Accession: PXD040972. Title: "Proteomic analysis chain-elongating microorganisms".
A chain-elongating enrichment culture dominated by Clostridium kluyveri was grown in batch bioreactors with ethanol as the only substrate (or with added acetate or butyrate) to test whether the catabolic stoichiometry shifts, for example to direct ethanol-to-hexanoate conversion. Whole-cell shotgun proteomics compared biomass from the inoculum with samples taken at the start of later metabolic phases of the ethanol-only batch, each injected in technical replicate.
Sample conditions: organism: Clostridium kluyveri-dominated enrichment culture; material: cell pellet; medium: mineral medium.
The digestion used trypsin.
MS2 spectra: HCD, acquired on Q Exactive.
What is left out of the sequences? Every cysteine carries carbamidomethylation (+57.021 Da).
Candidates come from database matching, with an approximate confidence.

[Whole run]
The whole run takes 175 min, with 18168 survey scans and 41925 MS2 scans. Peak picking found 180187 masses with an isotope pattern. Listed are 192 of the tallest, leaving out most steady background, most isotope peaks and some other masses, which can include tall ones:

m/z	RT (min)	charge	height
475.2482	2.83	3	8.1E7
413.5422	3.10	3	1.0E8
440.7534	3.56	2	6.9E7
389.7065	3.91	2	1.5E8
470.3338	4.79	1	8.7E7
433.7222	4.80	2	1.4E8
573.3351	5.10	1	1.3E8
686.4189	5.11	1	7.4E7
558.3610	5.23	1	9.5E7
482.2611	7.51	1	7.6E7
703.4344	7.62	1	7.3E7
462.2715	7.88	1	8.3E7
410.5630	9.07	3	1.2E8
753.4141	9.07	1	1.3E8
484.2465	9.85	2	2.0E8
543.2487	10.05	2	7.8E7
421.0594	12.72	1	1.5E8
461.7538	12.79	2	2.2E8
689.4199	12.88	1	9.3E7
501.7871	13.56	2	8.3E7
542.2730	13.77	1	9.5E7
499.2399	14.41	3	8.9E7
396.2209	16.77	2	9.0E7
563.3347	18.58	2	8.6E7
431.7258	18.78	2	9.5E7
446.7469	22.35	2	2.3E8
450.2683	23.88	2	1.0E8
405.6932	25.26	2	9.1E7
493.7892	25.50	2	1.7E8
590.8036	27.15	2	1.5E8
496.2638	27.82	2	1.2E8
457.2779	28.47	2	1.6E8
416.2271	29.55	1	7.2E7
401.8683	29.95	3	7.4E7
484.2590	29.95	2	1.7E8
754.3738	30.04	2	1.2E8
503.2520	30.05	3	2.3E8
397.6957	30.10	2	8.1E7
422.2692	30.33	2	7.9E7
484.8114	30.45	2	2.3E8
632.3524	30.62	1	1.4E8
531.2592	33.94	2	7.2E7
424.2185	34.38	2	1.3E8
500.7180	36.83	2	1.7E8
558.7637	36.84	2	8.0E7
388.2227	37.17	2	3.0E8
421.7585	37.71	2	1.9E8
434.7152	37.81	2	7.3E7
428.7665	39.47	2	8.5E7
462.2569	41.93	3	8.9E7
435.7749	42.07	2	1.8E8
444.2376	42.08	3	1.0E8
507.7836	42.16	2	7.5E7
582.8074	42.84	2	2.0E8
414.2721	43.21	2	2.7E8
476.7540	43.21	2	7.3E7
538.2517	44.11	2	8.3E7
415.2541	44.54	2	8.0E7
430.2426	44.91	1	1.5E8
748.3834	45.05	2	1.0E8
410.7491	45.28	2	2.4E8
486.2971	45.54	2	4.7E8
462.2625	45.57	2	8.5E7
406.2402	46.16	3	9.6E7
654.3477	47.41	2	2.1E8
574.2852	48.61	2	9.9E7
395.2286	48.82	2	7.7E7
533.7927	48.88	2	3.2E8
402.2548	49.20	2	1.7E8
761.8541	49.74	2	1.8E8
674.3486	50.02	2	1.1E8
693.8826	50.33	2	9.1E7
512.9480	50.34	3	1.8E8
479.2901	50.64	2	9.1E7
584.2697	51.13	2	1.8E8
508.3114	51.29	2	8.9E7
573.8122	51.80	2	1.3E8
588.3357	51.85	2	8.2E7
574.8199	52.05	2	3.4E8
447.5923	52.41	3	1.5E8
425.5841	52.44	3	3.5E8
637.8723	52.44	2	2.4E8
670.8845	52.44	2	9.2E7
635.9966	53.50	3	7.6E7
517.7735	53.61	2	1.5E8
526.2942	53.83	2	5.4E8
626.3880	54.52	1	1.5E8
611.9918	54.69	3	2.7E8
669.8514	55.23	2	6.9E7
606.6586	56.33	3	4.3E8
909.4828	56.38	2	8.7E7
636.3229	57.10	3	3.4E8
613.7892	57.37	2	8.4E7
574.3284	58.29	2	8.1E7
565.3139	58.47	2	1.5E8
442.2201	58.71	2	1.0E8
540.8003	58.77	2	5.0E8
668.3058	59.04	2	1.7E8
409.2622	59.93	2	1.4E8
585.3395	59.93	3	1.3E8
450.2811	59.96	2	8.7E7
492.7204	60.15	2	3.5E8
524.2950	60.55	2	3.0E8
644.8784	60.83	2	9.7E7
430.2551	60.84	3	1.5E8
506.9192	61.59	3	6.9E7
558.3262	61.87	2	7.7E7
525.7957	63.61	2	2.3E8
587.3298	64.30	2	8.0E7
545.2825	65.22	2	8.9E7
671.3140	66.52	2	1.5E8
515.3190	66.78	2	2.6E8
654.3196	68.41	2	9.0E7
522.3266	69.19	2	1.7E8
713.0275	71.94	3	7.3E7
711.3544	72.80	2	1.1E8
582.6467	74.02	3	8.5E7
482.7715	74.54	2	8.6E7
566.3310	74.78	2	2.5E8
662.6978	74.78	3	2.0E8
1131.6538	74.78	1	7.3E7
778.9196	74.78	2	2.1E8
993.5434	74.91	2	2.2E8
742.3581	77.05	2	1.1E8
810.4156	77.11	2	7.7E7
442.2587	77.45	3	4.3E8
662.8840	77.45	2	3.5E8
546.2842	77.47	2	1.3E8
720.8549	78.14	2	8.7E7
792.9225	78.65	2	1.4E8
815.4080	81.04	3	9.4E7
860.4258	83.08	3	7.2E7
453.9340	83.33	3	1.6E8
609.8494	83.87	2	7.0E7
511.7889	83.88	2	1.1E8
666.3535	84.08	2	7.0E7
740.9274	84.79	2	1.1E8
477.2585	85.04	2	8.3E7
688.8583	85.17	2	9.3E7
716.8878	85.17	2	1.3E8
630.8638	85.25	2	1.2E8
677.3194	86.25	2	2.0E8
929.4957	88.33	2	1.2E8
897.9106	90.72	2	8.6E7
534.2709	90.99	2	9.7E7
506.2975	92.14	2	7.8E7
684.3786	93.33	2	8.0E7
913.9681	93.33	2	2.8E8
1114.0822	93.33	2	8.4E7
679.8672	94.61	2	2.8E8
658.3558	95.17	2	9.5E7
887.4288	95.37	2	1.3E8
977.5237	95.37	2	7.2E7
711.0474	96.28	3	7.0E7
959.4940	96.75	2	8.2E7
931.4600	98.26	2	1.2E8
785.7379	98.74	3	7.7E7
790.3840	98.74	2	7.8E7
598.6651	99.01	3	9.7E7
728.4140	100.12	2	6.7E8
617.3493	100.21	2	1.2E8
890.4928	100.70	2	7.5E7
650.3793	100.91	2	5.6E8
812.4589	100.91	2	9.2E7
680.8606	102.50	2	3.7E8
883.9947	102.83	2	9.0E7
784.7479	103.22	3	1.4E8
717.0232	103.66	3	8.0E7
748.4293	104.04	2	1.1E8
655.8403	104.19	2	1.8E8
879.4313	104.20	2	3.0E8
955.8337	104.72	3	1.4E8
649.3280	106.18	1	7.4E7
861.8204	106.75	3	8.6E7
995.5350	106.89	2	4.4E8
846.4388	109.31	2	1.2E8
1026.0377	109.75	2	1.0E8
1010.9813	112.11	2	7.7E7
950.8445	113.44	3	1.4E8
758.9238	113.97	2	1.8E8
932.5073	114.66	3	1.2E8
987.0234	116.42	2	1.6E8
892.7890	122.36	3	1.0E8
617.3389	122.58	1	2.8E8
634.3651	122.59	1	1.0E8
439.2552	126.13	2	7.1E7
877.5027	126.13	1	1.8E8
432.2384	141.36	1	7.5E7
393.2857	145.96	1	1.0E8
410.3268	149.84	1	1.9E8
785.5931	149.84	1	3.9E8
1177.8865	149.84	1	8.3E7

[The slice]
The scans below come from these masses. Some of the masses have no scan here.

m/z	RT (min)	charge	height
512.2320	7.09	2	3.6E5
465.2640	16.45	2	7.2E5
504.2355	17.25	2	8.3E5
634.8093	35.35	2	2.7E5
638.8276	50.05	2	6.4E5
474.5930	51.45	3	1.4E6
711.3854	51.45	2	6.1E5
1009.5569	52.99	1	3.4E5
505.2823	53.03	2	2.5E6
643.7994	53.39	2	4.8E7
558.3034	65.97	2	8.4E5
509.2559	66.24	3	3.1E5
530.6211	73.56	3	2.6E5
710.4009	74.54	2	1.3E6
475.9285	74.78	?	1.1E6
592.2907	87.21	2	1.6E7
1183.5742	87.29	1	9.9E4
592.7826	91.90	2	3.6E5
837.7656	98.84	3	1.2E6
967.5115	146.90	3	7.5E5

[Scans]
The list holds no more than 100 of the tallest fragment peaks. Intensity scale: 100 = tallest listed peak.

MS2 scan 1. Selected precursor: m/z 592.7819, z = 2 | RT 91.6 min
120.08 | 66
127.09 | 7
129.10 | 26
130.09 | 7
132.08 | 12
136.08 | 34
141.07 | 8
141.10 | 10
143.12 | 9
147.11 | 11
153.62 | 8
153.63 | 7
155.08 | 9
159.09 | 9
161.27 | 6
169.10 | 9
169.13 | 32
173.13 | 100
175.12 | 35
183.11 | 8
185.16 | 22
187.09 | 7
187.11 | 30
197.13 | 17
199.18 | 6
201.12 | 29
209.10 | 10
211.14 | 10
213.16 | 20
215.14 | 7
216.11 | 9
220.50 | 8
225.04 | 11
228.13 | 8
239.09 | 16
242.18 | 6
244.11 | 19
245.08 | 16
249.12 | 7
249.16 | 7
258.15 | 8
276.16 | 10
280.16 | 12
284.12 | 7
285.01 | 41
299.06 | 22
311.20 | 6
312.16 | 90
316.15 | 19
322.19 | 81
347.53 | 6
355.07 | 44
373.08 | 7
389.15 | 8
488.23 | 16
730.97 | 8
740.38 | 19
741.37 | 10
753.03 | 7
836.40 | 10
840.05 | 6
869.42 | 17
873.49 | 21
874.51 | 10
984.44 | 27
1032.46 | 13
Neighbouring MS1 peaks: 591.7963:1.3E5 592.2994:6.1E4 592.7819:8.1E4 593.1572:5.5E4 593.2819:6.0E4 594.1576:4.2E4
Possible sequences:
1) SLDEFGVN[+0.9840]FR: 98%
Peak identities:
- 173.13: a2
- 322.19: y2
- 120.08: imm F
- 175.12: y1
- 201.12: b2
- 984.44: y8
- 316.15: b3
- 740.38: y6
- 869.42: y7
- 183.11: b2-H2O

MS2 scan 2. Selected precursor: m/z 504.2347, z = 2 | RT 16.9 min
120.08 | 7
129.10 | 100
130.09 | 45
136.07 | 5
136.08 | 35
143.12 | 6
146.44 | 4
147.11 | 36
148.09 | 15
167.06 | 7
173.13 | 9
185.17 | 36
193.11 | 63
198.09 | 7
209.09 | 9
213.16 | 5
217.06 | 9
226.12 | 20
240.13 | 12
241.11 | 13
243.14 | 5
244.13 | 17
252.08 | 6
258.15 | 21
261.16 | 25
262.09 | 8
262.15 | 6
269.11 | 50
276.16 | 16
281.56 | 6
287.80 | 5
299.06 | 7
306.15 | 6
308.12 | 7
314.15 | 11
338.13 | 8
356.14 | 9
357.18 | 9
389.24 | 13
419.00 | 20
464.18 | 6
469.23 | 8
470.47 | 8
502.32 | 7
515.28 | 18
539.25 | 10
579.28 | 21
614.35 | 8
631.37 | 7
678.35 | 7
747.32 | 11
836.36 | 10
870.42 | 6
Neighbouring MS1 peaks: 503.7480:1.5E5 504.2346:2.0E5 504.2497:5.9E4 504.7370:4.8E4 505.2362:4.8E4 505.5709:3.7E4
Possible sequences:
1) HMSLYDNK: 98%
Peak identities:
- 129.10: y1-H2O
- 269.11: b2
- 130.09: y1-NH3
- 147.11: y1
- 136.08: imm Y
- 261.16: y2
- 244.13: y2-NH3
- 241.11: a2
- 747.32: b6
- 539.25: y4
- 356.14: b3
- 338.13: b3-H2O
- 469.23: b4

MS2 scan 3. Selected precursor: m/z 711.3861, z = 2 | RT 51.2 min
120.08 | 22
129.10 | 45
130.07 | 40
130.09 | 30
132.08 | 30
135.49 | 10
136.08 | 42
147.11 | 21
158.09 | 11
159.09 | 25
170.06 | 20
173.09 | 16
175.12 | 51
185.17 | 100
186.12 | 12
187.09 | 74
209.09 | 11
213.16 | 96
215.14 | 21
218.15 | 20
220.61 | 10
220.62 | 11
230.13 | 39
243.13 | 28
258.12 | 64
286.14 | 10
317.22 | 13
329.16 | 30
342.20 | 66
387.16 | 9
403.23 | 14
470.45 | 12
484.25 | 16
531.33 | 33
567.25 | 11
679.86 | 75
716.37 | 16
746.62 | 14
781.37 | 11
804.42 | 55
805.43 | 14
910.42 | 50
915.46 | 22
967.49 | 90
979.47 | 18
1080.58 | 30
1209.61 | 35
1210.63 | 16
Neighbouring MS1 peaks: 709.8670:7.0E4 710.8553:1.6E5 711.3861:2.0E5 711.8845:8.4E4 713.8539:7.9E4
Possible sequences:
1) VLEIYGTDKVER: 99%
Peak identities:
- 185.17: a2
- 213.16: b2
- 967.49: y8
- 342.20: b3
- 804.42: y7
- 175.12: y1
- 136.08: imm Y
- 1209.61: y10
- 531.33: y4
- 1080.58: y9
- 243.13: int(LE)
- 215.14: int(LE-CO)
- 484.25: y8 2+
- 403.23: y3
- 158.09: y1-NH3

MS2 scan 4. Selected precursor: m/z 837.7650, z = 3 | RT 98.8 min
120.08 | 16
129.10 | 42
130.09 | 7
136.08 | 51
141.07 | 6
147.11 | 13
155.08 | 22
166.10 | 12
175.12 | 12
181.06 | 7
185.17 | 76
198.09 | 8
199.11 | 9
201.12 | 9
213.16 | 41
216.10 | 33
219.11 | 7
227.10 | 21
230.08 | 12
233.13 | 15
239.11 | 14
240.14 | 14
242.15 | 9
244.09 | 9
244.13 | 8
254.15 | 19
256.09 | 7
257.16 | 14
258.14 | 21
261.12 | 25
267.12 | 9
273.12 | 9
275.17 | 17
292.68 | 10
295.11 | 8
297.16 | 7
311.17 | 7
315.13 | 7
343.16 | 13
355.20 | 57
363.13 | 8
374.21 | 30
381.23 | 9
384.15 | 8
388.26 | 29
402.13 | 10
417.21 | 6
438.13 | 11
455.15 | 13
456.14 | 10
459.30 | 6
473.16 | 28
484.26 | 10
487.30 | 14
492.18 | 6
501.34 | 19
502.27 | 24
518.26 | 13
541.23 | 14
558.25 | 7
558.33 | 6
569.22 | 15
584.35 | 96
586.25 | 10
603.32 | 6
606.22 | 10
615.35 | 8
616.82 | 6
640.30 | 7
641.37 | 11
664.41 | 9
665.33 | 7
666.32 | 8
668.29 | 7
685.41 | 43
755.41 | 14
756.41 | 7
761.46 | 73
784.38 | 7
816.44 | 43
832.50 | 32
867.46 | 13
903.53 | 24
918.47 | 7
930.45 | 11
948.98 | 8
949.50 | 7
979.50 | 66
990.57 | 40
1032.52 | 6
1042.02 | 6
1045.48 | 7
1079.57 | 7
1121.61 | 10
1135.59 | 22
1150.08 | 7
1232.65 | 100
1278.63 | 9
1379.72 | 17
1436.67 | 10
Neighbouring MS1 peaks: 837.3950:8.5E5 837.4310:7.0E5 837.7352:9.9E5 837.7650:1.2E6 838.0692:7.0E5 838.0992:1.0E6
Possible sequences:
1) VLSQGEFP[+15.9949]EKFPGVYMTPAQLR as its M+1 isotope: 60%
2) something else: 40%
Peak identities:
- 1232.65: y11
- 584.35: y5
- 185.17: a2
- 979.50: y8
- 136.08: imm Y
- 685.41: y6
- 816.44: y7
- 213.16: b2
- 502.27: int(EKFP)
- 1135.59: y10
- 254.15: int(PGV)
- 1379.72: y12
- 120.08: imm F
- 487.30: y4
- 518.26: int(FP[+15.9949]EK)
- 175.12: y1
- 292.68: y5 2+
- 1278.63: b11
- 273.12: int(SQG)
- 948.98: y16 2+
- 297.16: int(PAQ)
- 417.21: int(PGVY)
- 1042.02: y18 2+
- 616.82: y11 2+

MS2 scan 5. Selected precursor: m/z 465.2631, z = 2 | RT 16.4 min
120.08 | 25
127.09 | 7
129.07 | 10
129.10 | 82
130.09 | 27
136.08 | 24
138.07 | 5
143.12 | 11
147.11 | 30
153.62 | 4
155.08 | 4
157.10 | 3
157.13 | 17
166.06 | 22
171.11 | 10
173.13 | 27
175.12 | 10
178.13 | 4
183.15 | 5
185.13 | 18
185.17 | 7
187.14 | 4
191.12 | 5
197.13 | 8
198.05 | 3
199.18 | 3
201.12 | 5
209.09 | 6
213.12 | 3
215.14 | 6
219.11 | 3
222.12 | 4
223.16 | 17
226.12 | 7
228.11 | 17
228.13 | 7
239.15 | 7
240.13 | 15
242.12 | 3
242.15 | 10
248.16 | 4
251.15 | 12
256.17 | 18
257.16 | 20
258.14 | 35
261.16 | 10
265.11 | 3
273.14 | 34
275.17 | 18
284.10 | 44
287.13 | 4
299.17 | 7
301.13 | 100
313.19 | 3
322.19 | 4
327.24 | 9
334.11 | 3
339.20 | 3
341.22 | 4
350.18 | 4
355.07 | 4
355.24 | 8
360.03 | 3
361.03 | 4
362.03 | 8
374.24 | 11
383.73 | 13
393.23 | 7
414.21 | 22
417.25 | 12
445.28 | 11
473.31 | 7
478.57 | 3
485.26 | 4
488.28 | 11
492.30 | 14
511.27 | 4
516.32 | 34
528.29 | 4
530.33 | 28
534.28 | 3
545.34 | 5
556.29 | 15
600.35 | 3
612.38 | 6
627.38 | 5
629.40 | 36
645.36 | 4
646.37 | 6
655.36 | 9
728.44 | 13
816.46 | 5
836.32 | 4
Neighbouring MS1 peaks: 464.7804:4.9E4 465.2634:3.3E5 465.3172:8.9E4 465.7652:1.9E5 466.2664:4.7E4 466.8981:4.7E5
Possible sequences:
1) YHIAAVQK: 99%
Peak identities:
- 301.13: b2
- 129.10: y1-H2O
- 629.40: y6
- 258.14: y2-NH3
- 516.32: y5
- 273.14: a2
- 147.11: y1
- 130.09: y1-NH3
- 136.08: imm Y
- 414.21: b3
- 257.16: y2-H2O
- 256.17: int(IAA)
- 275.17: y2
- 556.29: b5
- 383.73: y7 2+
- 374.24: y3
- 445.28: y4
- 242.15: int(AAV)
- 655.36: b6
- 355.24: int(IAAV)
- 393.23: int(HIAA)
- 299.17: int(AVQ)
- 612.38: y6-NH3
- 528.29: a5
- 322.19: int(HIA)

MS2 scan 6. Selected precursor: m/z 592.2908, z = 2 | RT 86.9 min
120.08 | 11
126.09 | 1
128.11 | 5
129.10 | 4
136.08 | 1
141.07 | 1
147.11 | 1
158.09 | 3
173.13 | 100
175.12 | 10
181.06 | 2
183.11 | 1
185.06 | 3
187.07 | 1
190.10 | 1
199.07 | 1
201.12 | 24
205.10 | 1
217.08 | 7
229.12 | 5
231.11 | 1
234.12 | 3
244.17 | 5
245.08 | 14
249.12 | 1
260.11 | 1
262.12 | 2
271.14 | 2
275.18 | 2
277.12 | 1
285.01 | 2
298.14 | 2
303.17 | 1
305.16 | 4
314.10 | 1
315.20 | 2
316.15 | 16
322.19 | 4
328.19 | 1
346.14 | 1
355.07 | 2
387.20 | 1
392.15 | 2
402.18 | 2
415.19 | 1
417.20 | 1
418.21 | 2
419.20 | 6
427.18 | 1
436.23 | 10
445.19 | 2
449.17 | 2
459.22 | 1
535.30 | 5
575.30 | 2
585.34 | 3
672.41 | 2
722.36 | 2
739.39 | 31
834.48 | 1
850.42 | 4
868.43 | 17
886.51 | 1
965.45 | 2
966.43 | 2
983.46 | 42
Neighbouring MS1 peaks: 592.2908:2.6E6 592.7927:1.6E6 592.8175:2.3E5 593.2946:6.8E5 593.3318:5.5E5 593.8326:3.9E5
Relative to scan 1, the neutral mass is about 0.98 Da lighter. The peaks in common include that scan's b2, b3, y1 and y2. Moved by the same mass: that scan's y6 to 739.39, y7 to 868.43, y8 to 983.46.
Possible sequences:
1) SLDEFGVNFR: 99%
Peak identities:
- 173.13: a2
- 983.46: y8
- 739.39: y6
- 201.12: b2
- 868.43: y7
- 316.15: b3
- 245.08: int(DE)
- 120.08: imm F
- 175.12: y1
- 436.23: y3
- 217.08: int(DE-CO)
- 419.20: y3-NH3
- 535.30: y4
- 229.12: int(LD)
- 322.19: y2
- 850.42: y7-H2O
- 305.16: y2-NH3
- 158.09: y1-NH3
- 234.12: int(NF-CO)
- 966.43: y8-NH3
- 575.30: y5-NH3
- 418.21: int(FGVN)
- 445.19: b4
- 298.14: b3-H2O
- 271.14: int(GVN)
- 449.17: int(DEFG)
- 722.36: y6-NH3
- 965.45: y8-H2O
- 262.12: int(NF)
- 392.15: int(DEF)
- 417.20: a4
- 183.11: b2-H2O
- 277.12: int(EF)
- 249.12: int(EF-CO)
- 205.10: int(FG)
- 427.18: b4-H2O

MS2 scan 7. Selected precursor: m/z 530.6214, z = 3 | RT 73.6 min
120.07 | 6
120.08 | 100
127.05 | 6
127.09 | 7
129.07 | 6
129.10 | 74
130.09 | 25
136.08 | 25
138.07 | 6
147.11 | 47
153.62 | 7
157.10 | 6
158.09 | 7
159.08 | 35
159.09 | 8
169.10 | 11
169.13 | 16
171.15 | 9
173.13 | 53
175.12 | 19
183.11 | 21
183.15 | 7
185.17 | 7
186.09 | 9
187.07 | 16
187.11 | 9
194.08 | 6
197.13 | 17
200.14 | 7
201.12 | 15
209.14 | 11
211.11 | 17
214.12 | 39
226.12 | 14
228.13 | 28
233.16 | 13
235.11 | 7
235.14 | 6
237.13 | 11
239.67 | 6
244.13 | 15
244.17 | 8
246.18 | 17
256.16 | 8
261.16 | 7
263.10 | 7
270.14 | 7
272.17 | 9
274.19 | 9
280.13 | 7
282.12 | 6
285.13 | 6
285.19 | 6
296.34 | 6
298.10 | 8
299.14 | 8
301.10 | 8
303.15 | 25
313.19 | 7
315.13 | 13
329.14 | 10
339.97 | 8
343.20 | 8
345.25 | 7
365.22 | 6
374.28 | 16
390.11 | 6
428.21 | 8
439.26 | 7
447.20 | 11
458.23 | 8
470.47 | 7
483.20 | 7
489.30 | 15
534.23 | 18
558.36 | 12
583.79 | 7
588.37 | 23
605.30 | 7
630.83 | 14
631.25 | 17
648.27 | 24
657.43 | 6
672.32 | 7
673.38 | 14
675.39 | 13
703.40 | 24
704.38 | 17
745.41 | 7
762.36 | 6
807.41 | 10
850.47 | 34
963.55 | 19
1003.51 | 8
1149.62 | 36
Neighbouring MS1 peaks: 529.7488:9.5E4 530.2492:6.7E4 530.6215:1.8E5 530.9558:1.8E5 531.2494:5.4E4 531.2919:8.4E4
Possible sequences:
1) GGVVQGEIFDVDKVK: 99%
Peak identities:
- 120.08: imm F
- 129.10: y1-H2O
- 147.11: y1
- 214.12: b3
- 1149.62: y10
- 850.47: y7
- 130.09: y1-NH3
- 703.40: y6
- 588.37: y5
- 963.55: y8
- 246.18: y2
- 374.28: y3
- 489.30: y4
- 630.83: y11-NH3 2+
- 315.13: int(QGE)
- 458.23: int(DVDK)
- 343.20: y6-H2O 2+
- 428.21: int(QGEI)
- 256.16: int(GVV)
- 313.19: b4
- 285.19: a4

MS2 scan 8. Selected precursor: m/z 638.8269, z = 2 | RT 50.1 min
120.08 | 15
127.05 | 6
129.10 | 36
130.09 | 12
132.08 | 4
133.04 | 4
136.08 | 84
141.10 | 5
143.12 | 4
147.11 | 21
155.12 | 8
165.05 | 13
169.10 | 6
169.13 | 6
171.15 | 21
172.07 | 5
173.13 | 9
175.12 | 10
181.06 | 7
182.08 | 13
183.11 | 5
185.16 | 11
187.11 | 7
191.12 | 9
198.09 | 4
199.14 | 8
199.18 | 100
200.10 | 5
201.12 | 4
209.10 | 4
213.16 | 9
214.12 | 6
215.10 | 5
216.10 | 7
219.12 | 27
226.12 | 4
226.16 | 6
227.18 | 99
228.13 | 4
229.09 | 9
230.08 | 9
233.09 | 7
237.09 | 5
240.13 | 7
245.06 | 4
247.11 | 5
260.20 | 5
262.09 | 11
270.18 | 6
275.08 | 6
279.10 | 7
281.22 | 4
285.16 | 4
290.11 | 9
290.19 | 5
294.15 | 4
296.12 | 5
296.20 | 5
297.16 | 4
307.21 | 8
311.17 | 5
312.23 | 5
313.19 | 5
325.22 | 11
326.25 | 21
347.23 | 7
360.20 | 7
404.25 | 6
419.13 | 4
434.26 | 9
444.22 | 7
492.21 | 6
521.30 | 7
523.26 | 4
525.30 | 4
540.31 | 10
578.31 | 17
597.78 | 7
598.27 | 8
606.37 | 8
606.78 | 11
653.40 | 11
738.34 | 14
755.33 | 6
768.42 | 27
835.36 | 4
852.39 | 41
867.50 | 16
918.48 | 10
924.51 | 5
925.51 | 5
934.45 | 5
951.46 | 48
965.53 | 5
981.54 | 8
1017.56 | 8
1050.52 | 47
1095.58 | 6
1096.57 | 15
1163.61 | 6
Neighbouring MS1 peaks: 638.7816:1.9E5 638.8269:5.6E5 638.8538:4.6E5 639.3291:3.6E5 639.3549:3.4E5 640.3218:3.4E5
Possible sequences:
1) KPVSQLDVGGNY: 95%
Peak identities:
- 136.08: imm Y
- 768.42: b7
- 867.50: b8
- 182.08: y1
- 325.22: b3
- 653.40: b6
- 540.31: b5
- 981.54: b10
- 307.21: b3-H2O
- 279.10: y2-NH3
- 492.21: y5-NH3
- 1095.58: b11
- 226.16: b2
- 296.12: y2
- 925.51: b9 13C
- 924.51: b9

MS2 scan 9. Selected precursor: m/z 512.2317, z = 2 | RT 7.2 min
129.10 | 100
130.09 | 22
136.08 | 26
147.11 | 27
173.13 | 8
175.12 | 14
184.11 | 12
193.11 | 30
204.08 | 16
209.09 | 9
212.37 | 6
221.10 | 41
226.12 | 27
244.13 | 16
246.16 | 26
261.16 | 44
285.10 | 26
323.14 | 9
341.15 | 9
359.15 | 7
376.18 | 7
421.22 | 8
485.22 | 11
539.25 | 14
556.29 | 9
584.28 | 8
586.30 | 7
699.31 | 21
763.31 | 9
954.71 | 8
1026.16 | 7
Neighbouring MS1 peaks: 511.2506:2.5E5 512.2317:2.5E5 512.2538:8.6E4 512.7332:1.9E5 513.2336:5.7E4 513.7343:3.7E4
Against scan 2, the neutral mass is about 15.99 Da heavier. The peaks in common include scan 2's y1, y2 and y4. Shifted by that mass: that scan's b2 to 285.10, b4 to 485.22, b6 to 763.31.
Possible sequences:
1) HM[+15.9949]SLYDNK: 99%
Peak identities:
- 129.10: y1-H2O
- 261.16: y2
- 221.10: b2-CH4SO
- 147.11: y1
- 136.08: imm Y
- 285.10: b2
- 130.09: y1-NH3
- 699.31: b6-CH4SO
- 244.13: y2-NH3
- 539.25: y4
- 485.22: b4
- 763.31: b6
- 584.28: b5-CH4SO
- 421.22: b4-CH4SO
- 376.18: y3
- 359.15: y3-NH3

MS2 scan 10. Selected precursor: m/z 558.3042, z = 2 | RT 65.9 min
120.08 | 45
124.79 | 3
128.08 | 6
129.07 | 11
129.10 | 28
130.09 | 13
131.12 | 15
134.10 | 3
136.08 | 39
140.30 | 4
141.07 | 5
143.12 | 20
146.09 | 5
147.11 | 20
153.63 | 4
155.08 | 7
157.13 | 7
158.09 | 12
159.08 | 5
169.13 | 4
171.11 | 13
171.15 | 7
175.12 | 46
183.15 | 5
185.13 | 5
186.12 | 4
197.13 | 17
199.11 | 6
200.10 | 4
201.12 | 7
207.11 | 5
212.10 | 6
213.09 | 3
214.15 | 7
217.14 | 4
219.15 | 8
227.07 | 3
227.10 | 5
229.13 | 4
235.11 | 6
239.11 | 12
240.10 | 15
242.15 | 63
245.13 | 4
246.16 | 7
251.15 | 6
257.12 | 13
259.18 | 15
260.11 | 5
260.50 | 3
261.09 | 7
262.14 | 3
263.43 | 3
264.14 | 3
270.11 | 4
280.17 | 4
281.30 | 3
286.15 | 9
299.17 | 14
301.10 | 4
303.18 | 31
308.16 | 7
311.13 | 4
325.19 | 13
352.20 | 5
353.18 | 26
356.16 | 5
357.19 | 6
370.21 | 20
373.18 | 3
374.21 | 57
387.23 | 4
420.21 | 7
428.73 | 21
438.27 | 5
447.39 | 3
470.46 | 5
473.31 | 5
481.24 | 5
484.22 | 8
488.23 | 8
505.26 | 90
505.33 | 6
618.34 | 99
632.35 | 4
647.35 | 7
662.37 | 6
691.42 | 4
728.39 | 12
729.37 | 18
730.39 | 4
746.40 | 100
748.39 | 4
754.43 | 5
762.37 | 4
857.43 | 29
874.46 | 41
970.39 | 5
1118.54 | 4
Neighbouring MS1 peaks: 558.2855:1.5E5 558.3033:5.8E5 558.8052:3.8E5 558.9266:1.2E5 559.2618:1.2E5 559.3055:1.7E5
Possible sequences:
1) AGLQQLMAGAR: 99%
Peak identities:
- 746.40: y7
- 618.34: y6
- 505.26: y5
- 242.15: b3
- 374.21: y4
- 175.12: y1
- 874.46: y8
- 303.18: y3
- 857.43: y8-NH3
- 353.18: b4-NH3
- 143.12: int(GL-CO)
- 370.21: b4
- 729.37: y7-NH3
- 299.17: int(GLQ)
- 257.12: int(QQ)
- 171.11: int(GL)
- 158.09: y1-NH3
- 129.07: b2
- 286.15: y3-NH3
- 488.23: y5-NH3
- 246.16: y2
- 214.15: a3
- 357.19: y4-NH3
- 352.20: b4-H2O
- 481.24: b5-NH3
- 260.11: int(MAG)
- 217.14: int(LM-CO)
- 245.13: int(LM)
- 200.10: int(AGA)
- 229.13: y2-NH3

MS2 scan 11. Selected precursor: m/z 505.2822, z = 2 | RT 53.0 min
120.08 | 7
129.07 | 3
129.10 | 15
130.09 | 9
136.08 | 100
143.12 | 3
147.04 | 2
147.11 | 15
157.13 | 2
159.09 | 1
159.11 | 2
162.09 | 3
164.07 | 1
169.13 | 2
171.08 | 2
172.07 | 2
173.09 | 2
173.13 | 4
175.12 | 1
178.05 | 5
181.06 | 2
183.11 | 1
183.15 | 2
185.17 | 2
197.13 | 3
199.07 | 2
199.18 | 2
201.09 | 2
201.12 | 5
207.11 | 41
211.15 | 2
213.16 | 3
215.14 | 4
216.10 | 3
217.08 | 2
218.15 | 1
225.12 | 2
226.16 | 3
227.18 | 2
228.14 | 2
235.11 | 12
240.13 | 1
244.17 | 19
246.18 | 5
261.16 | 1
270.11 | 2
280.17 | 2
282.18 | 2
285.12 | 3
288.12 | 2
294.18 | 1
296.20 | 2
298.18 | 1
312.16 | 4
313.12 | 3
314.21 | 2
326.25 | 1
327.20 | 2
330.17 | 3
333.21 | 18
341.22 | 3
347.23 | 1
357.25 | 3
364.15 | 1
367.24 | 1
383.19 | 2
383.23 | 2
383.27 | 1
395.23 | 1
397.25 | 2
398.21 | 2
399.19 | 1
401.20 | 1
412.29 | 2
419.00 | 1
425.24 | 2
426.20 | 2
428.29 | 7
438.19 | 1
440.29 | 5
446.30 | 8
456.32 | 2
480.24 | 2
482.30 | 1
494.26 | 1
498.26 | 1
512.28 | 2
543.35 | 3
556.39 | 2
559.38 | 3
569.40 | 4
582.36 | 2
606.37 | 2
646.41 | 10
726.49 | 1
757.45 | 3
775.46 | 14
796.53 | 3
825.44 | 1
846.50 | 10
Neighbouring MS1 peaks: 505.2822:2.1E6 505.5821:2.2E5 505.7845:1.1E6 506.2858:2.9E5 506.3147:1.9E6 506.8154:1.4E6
Possible sequences:
1) YAESLISVK: 99%
Peak identities:
- 136.08: imm Y
- 207.11: a2
- 333.21: y3
- 147.11: y1
- 129.10: y1-H2O
- 775.46: y7
- 235.11: b2
- 846.50: y8
- 646.41: y6
- 130.09: y1-NH3
- 446.30: y4
- 428.29: y4-H2O
- 246.18: y2
- 201.12: int(SL)
- 312.16: int(ESL-H2O)
- 215.14: y4-NH3 2+
- 173.13: int(SL-CO)
- 757.45: y7-H2O
- 330.17: int(ESL)
- 559.38: y5
- 199.07: int(ES-H2O)
- 201.09: int(AE)
- 296.20: int(SLI-H2O)
- 199.18: int(LI-CO)
- 270.11: int(AES-H2O)
- 314.21: int(SLI)
- 217.08: int(ES)
- 288.12: int(AES)
- 227.18: int(LI)
- 173.09: int(AE-CO)
- 401.20: int(AESL)
- 364.15: b3
- 183.11: int(SL-H2O)

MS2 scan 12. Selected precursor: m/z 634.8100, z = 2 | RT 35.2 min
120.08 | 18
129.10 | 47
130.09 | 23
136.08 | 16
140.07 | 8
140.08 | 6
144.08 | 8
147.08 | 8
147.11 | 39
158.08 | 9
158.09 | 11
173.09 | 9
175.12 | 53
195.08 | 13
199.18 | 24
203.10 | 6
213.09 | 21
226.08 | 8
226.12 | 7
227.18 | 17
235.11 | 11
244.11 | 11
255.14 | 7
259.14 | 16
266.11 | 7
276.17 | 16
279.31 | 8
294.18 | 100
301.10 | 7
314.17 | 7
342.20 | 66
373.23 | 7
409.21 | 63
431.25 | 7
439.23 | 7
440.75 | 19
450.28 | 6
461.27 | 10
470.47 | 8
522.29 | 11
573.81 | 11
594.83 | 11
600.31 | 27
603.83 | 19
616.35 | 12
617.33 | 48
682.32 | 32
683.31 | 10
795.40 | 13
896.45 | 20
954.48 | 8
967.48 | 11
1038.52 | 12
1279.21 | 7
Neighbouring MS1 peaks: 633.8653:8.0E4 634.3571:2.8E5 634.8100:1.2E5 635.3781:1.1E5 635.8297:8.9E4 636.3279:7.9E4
Possible sequences:
1) ETAATLNETYR: 99%
Peak identities:
- 175.12: y1
- 682.32: y5
- 213.09: b2-H2O
- 896.45: y7
- 136.08: imm Y
- 795.40: y6
- 1038.52: y9
- 158.09: y1-NH3
- 967.48: y8
- 439.23: y3
- 203.10: a2

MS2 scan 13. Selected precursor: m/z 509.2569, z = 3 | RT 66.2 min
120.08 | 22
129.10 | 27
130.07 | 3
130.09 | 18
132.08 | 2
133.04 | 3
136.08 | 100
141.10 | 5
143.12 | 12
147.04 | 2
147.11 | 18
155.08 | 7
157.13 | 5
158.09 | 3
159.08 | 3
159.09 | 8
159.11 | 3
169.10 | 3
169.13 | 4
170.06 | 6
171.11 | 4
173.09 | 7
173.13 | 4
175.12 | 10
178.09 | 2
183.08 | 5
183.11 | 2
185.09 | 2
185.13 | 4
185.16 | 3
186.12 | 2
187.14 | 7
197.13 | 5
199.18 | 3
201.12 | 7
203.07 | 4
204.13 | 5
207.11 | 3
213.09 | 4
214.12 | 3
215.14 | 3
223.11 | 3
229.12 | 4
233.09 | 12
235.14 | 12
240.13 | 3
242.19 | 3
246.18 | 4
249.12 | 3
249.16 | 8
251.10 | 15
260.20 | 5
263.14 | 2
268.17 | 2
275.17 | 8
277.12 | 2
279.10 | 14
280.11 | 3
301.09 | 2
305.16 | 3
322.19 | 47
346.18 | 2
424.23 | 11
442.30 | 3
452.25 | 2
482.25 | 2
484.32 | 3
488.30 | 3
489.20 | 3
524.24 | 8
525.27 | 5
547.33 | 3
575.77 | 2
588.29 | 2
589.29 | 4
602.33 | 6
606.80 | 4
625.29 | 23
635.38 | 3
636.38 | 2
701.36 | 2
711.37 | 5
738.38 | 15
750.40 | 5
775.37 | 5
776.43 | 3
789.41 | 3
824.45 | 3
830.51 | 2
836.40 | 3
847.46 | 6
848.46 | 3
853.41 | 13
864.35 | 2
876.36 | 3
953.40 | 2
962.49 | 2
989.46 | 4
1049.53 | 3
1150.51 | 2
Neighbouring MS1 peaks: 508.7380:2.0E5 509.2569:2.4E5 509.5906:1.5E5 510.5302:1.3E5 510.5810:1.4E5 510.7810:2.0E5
Possible sequences:
1) EAIYSDACKDILK: 99%
Peak identities:
- 136.08: imm Y
- 129.10: y1-H2O
- 147.11: y1
- 130.09: y1-NH3
- 424.23: y7 2+
- 173.09: a2
- 187.14: y3 2+
- 847.46: y7
- 183.08: b2-H2O
- 260.20: y2
- 525.27: y9 2+
- 606.80: y10 2+
- 133.04: imm C(cam)
- 488.30: y4
- 242.19: y2-H2O
- 776.43: y6
- 1049.53: y9
- 962.49: y8

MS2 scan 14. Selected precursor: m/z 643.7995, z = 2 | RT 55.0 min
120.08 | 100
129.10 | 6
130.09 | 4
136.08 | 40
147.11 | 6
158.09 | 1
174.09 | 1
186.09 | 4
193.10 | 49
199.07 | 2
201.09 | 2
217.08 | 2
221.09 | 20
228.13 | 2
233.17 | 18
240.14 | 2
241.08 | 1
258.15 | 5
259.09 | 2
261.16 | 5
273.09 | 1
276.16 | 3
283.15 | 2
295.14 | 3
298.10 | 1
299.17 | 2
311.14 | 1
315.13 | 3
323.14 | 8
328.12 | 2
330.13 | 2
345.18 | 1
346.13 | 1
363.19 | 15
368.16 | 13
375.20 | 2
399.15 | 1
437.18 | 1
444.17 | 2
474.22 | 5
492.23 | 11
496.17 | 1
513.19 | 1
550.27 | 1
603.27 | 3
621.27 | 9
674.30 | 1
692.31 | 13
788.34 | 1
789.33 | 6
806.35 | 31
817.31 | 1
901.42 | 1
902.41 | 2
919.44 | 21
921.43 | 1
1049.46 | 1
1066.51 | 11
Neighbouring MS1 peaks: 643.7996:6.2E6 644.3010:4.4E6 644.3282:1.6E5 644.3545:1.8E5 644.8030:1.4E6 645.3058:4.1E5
Possible sequences:
1) GYFLNAEESEK: 99%
Peak identities:
- 120.08: imm F
- 193.10: a2
- 136.08: imm Y
- 806.35: y7
- 919.44: y8
- 221.09: b2
- 233.17: int(FL-CO)
- 363.19: y3
- 692.31: y6
- 368.16: b3
- 492.23: y4
- 1066.51: y9
- 621.27: y5
- 147.11: y1
- 129.10: y1-H2O
- 789.33: y7-NH3
- 474.22: y4-H2O
- 258.15: y2-H2O
- 261.16: int(FL)
- 130.09: y1-NH3
- 186.09: int(NA)
- 315.13: int(NAE)
- 603.27: y5-H2O
- 276.16: y2
- 201.09: int(AE)
- 444.17: int(NAEE)
- 259.09: int(EE)
- 228.13: int(LN)
- 328.12: int(EES-H2O)
- 199.07: int(ES-H2O)
- 375.20: int(FLN)
- 330.13: int(AEE)
- 902.41: y8-NH3
- 217.08: int(ES)
- 299.17: int(LNA)
- 788.34: y7-H2O
- 674.30: y6-H2O
- 345.18: y3-H2O
- 158.09: int(NA-CO)
- 901.42: y8-H2O
- 311.14: y5 2+
- 346.13: int(EES)
- 241.08: int(EE-H2O)

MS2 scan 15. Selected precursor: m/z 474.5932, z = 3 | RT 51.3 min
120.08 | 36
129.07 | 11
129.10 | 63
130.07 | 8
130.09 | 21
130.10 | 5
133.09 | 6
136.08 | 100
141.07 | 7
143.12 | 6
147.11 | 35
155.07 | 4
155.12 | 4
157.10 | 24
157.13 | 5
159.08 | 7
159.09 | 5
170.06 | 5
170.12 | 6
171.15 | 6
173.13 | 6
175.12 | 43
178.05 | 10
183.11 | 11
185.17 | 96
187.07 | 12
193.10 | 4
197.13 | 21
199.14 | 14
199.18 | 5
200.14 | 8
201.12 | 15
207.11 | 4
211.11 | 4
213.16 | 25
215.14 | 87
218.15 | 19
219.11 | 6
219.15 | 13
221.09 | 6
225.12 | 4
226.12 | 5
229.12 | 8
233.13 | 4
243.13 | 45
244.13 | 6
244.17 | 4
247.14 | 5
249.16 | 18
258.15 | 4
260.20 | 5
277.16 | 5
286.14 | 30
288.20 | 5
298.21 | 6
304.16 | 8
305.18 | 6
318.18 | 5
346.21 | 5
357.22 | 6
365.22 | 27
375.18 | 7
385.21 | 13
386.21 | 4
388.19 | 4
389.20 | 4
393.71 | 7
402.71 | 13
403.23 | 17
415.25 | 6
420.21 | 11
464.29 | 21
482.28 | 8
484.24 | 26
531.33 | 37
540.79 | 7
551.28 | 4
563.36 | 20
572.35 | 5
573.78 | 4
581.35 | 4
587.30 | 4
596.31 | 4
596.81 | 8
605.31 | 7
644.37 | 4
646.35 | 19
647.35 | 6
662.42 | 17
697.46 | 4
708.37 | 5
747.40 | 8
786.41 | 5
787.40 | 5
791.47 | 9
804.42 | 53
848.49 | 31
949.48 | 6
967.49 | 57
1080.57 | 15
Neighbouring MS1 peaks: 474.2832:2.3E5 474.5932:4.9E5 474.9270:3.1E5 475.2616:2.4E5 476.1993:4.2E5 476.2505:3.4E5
Same neutral mass as scan 3, in a different charge state and at about the same time. Shared peaks include scan 3's b2, y1, y3, y4, y7, y8, y8 2+ and y9.
Possible sequences:
1) VLEIYGTDKVER: 99%
Peak identities:
- 136.08: imm Y
- 185.17: a2
- 967.49: y8
- 804.42: y7
- 175.12: y1
- 531.33: y4
- 484.24: y8 2+
- 213.16: b2
- 646.35: y5
- 403.23: y3
- 1080.57: y9
- 402.71: y7 2+
- 304.16: y2
- 596.81: y10-NH3 2+
- 747.40: y6
- 540.79: y9 2+
- 393.71: y7-H2O 2+
- 605.31: y10 2+
- 949.48: y8-H2O
- 357.22: int(KVE)
- 787.40: y7-NH3
- 786.41: y7-H2O
- 386.21: y3-NH3
- 596.31: y10-H2O 2+

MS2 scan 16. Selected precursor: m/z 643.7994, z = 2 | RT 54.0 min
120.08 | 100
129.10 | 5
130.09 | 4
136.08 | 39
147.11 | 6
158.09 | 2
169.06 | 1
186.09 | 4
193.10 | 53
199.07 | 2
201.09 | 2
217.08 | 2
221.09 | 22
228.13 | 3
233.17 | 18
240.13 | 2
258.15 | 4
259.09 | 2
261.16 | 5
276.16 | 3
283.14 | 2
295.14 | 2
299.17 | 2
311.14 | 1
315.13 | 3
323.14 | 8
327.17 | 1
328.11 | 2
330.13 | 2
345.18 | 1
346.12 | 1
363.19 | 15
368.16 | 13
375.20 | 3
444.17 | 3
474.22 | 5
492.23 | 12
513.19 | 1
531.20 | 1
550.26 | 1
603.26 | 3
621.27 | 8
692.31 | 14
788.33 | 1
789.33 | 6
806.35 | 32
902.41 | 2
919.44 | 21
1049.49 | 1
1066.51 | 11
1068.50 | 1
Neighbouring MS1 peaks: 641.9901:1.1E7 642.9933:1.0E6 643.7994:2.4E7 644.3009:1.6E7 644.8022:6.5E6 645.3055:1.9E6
Same precursor as scan 14. The peaks in common include that scan's y3, y4, y5, y5 2+, y6, y7, y8 and y9.
Possible sequences:
1) GYFLNAEESEK: 99%
Peak identities:
- 120.08: imm F
- 193.10: a2
- 136.08: imm Y
- 806.35: y7
- 221.09: b2
- 919.44: y8
- 233.17: int(FL-CO)
- 363.19: y3
- 692.31: y6
- 368.16: b3
- 492.23: y4
- 1066.51: y9
- 621.27: y5
- 147.11: y1
- 789.33: y7-NH3
- 129.10: y1-H2O
- 261.16: int(FL)
- 474.22: y4-H2O
- 130.09: y1-NH3
- 186.09: int(NA)
- 258.15: y2-H2O
- 603.26: y5-H2O
- 315.13: int(NAE)
- 228.13: int(LN)
- 444.17: int(NAEE)
- 276.16: y2
- 375.20: int(FLN)
- 201.09: int(AE)
- 902.41: y8-NH3
- 328.11: int(EES-H2O)
- 330.13: int(AEE)
- 299.17: int(LNA)
- 199.07: int(ES-H2O)
- 158.09: int(NA-CO)
- 259.09: int(EE)
- 217.08: int(ES)
- 346.12: int(EES)
- 345.18: y3-H2O
- 311.14: y5 2+

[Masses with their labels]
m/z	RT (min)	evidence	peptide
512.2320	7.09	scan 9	HM[+15.9949]SLYDNK
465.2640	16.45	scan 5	YHIAAVQK
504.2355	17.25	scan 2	HMSLYDNK
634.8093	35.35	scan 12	ETAATLNETYR
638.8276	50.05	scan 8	KPVSQLDVGGNY
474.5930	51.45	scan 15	VLEIYGTDKVER
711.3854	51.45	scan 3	VLEIYGTDKVER
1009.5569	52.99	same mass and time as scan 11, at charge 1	YAESLISVK
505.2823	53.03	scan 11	YAESLISVK
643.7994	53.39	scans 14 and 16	GYFLNAEESEK
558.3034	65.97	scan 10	AGLQQLMAGAR
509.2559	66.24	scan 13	EAIYSDACKDILK
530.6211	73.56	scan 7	GGVVQGEIFDVDKVK
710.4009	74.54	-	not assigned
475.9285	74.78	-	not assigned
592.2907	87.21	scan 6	SLDEFGVNFR
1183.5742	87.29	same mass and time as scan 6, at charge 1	SLDEFGVNFR
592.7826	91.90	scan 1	SLDEFGVN[+0.9840]FR
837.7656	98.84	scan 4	VLSQGEFP[+15.9949]EKFPGVYMTPAQLR as its M+1 isotope (uncertain)
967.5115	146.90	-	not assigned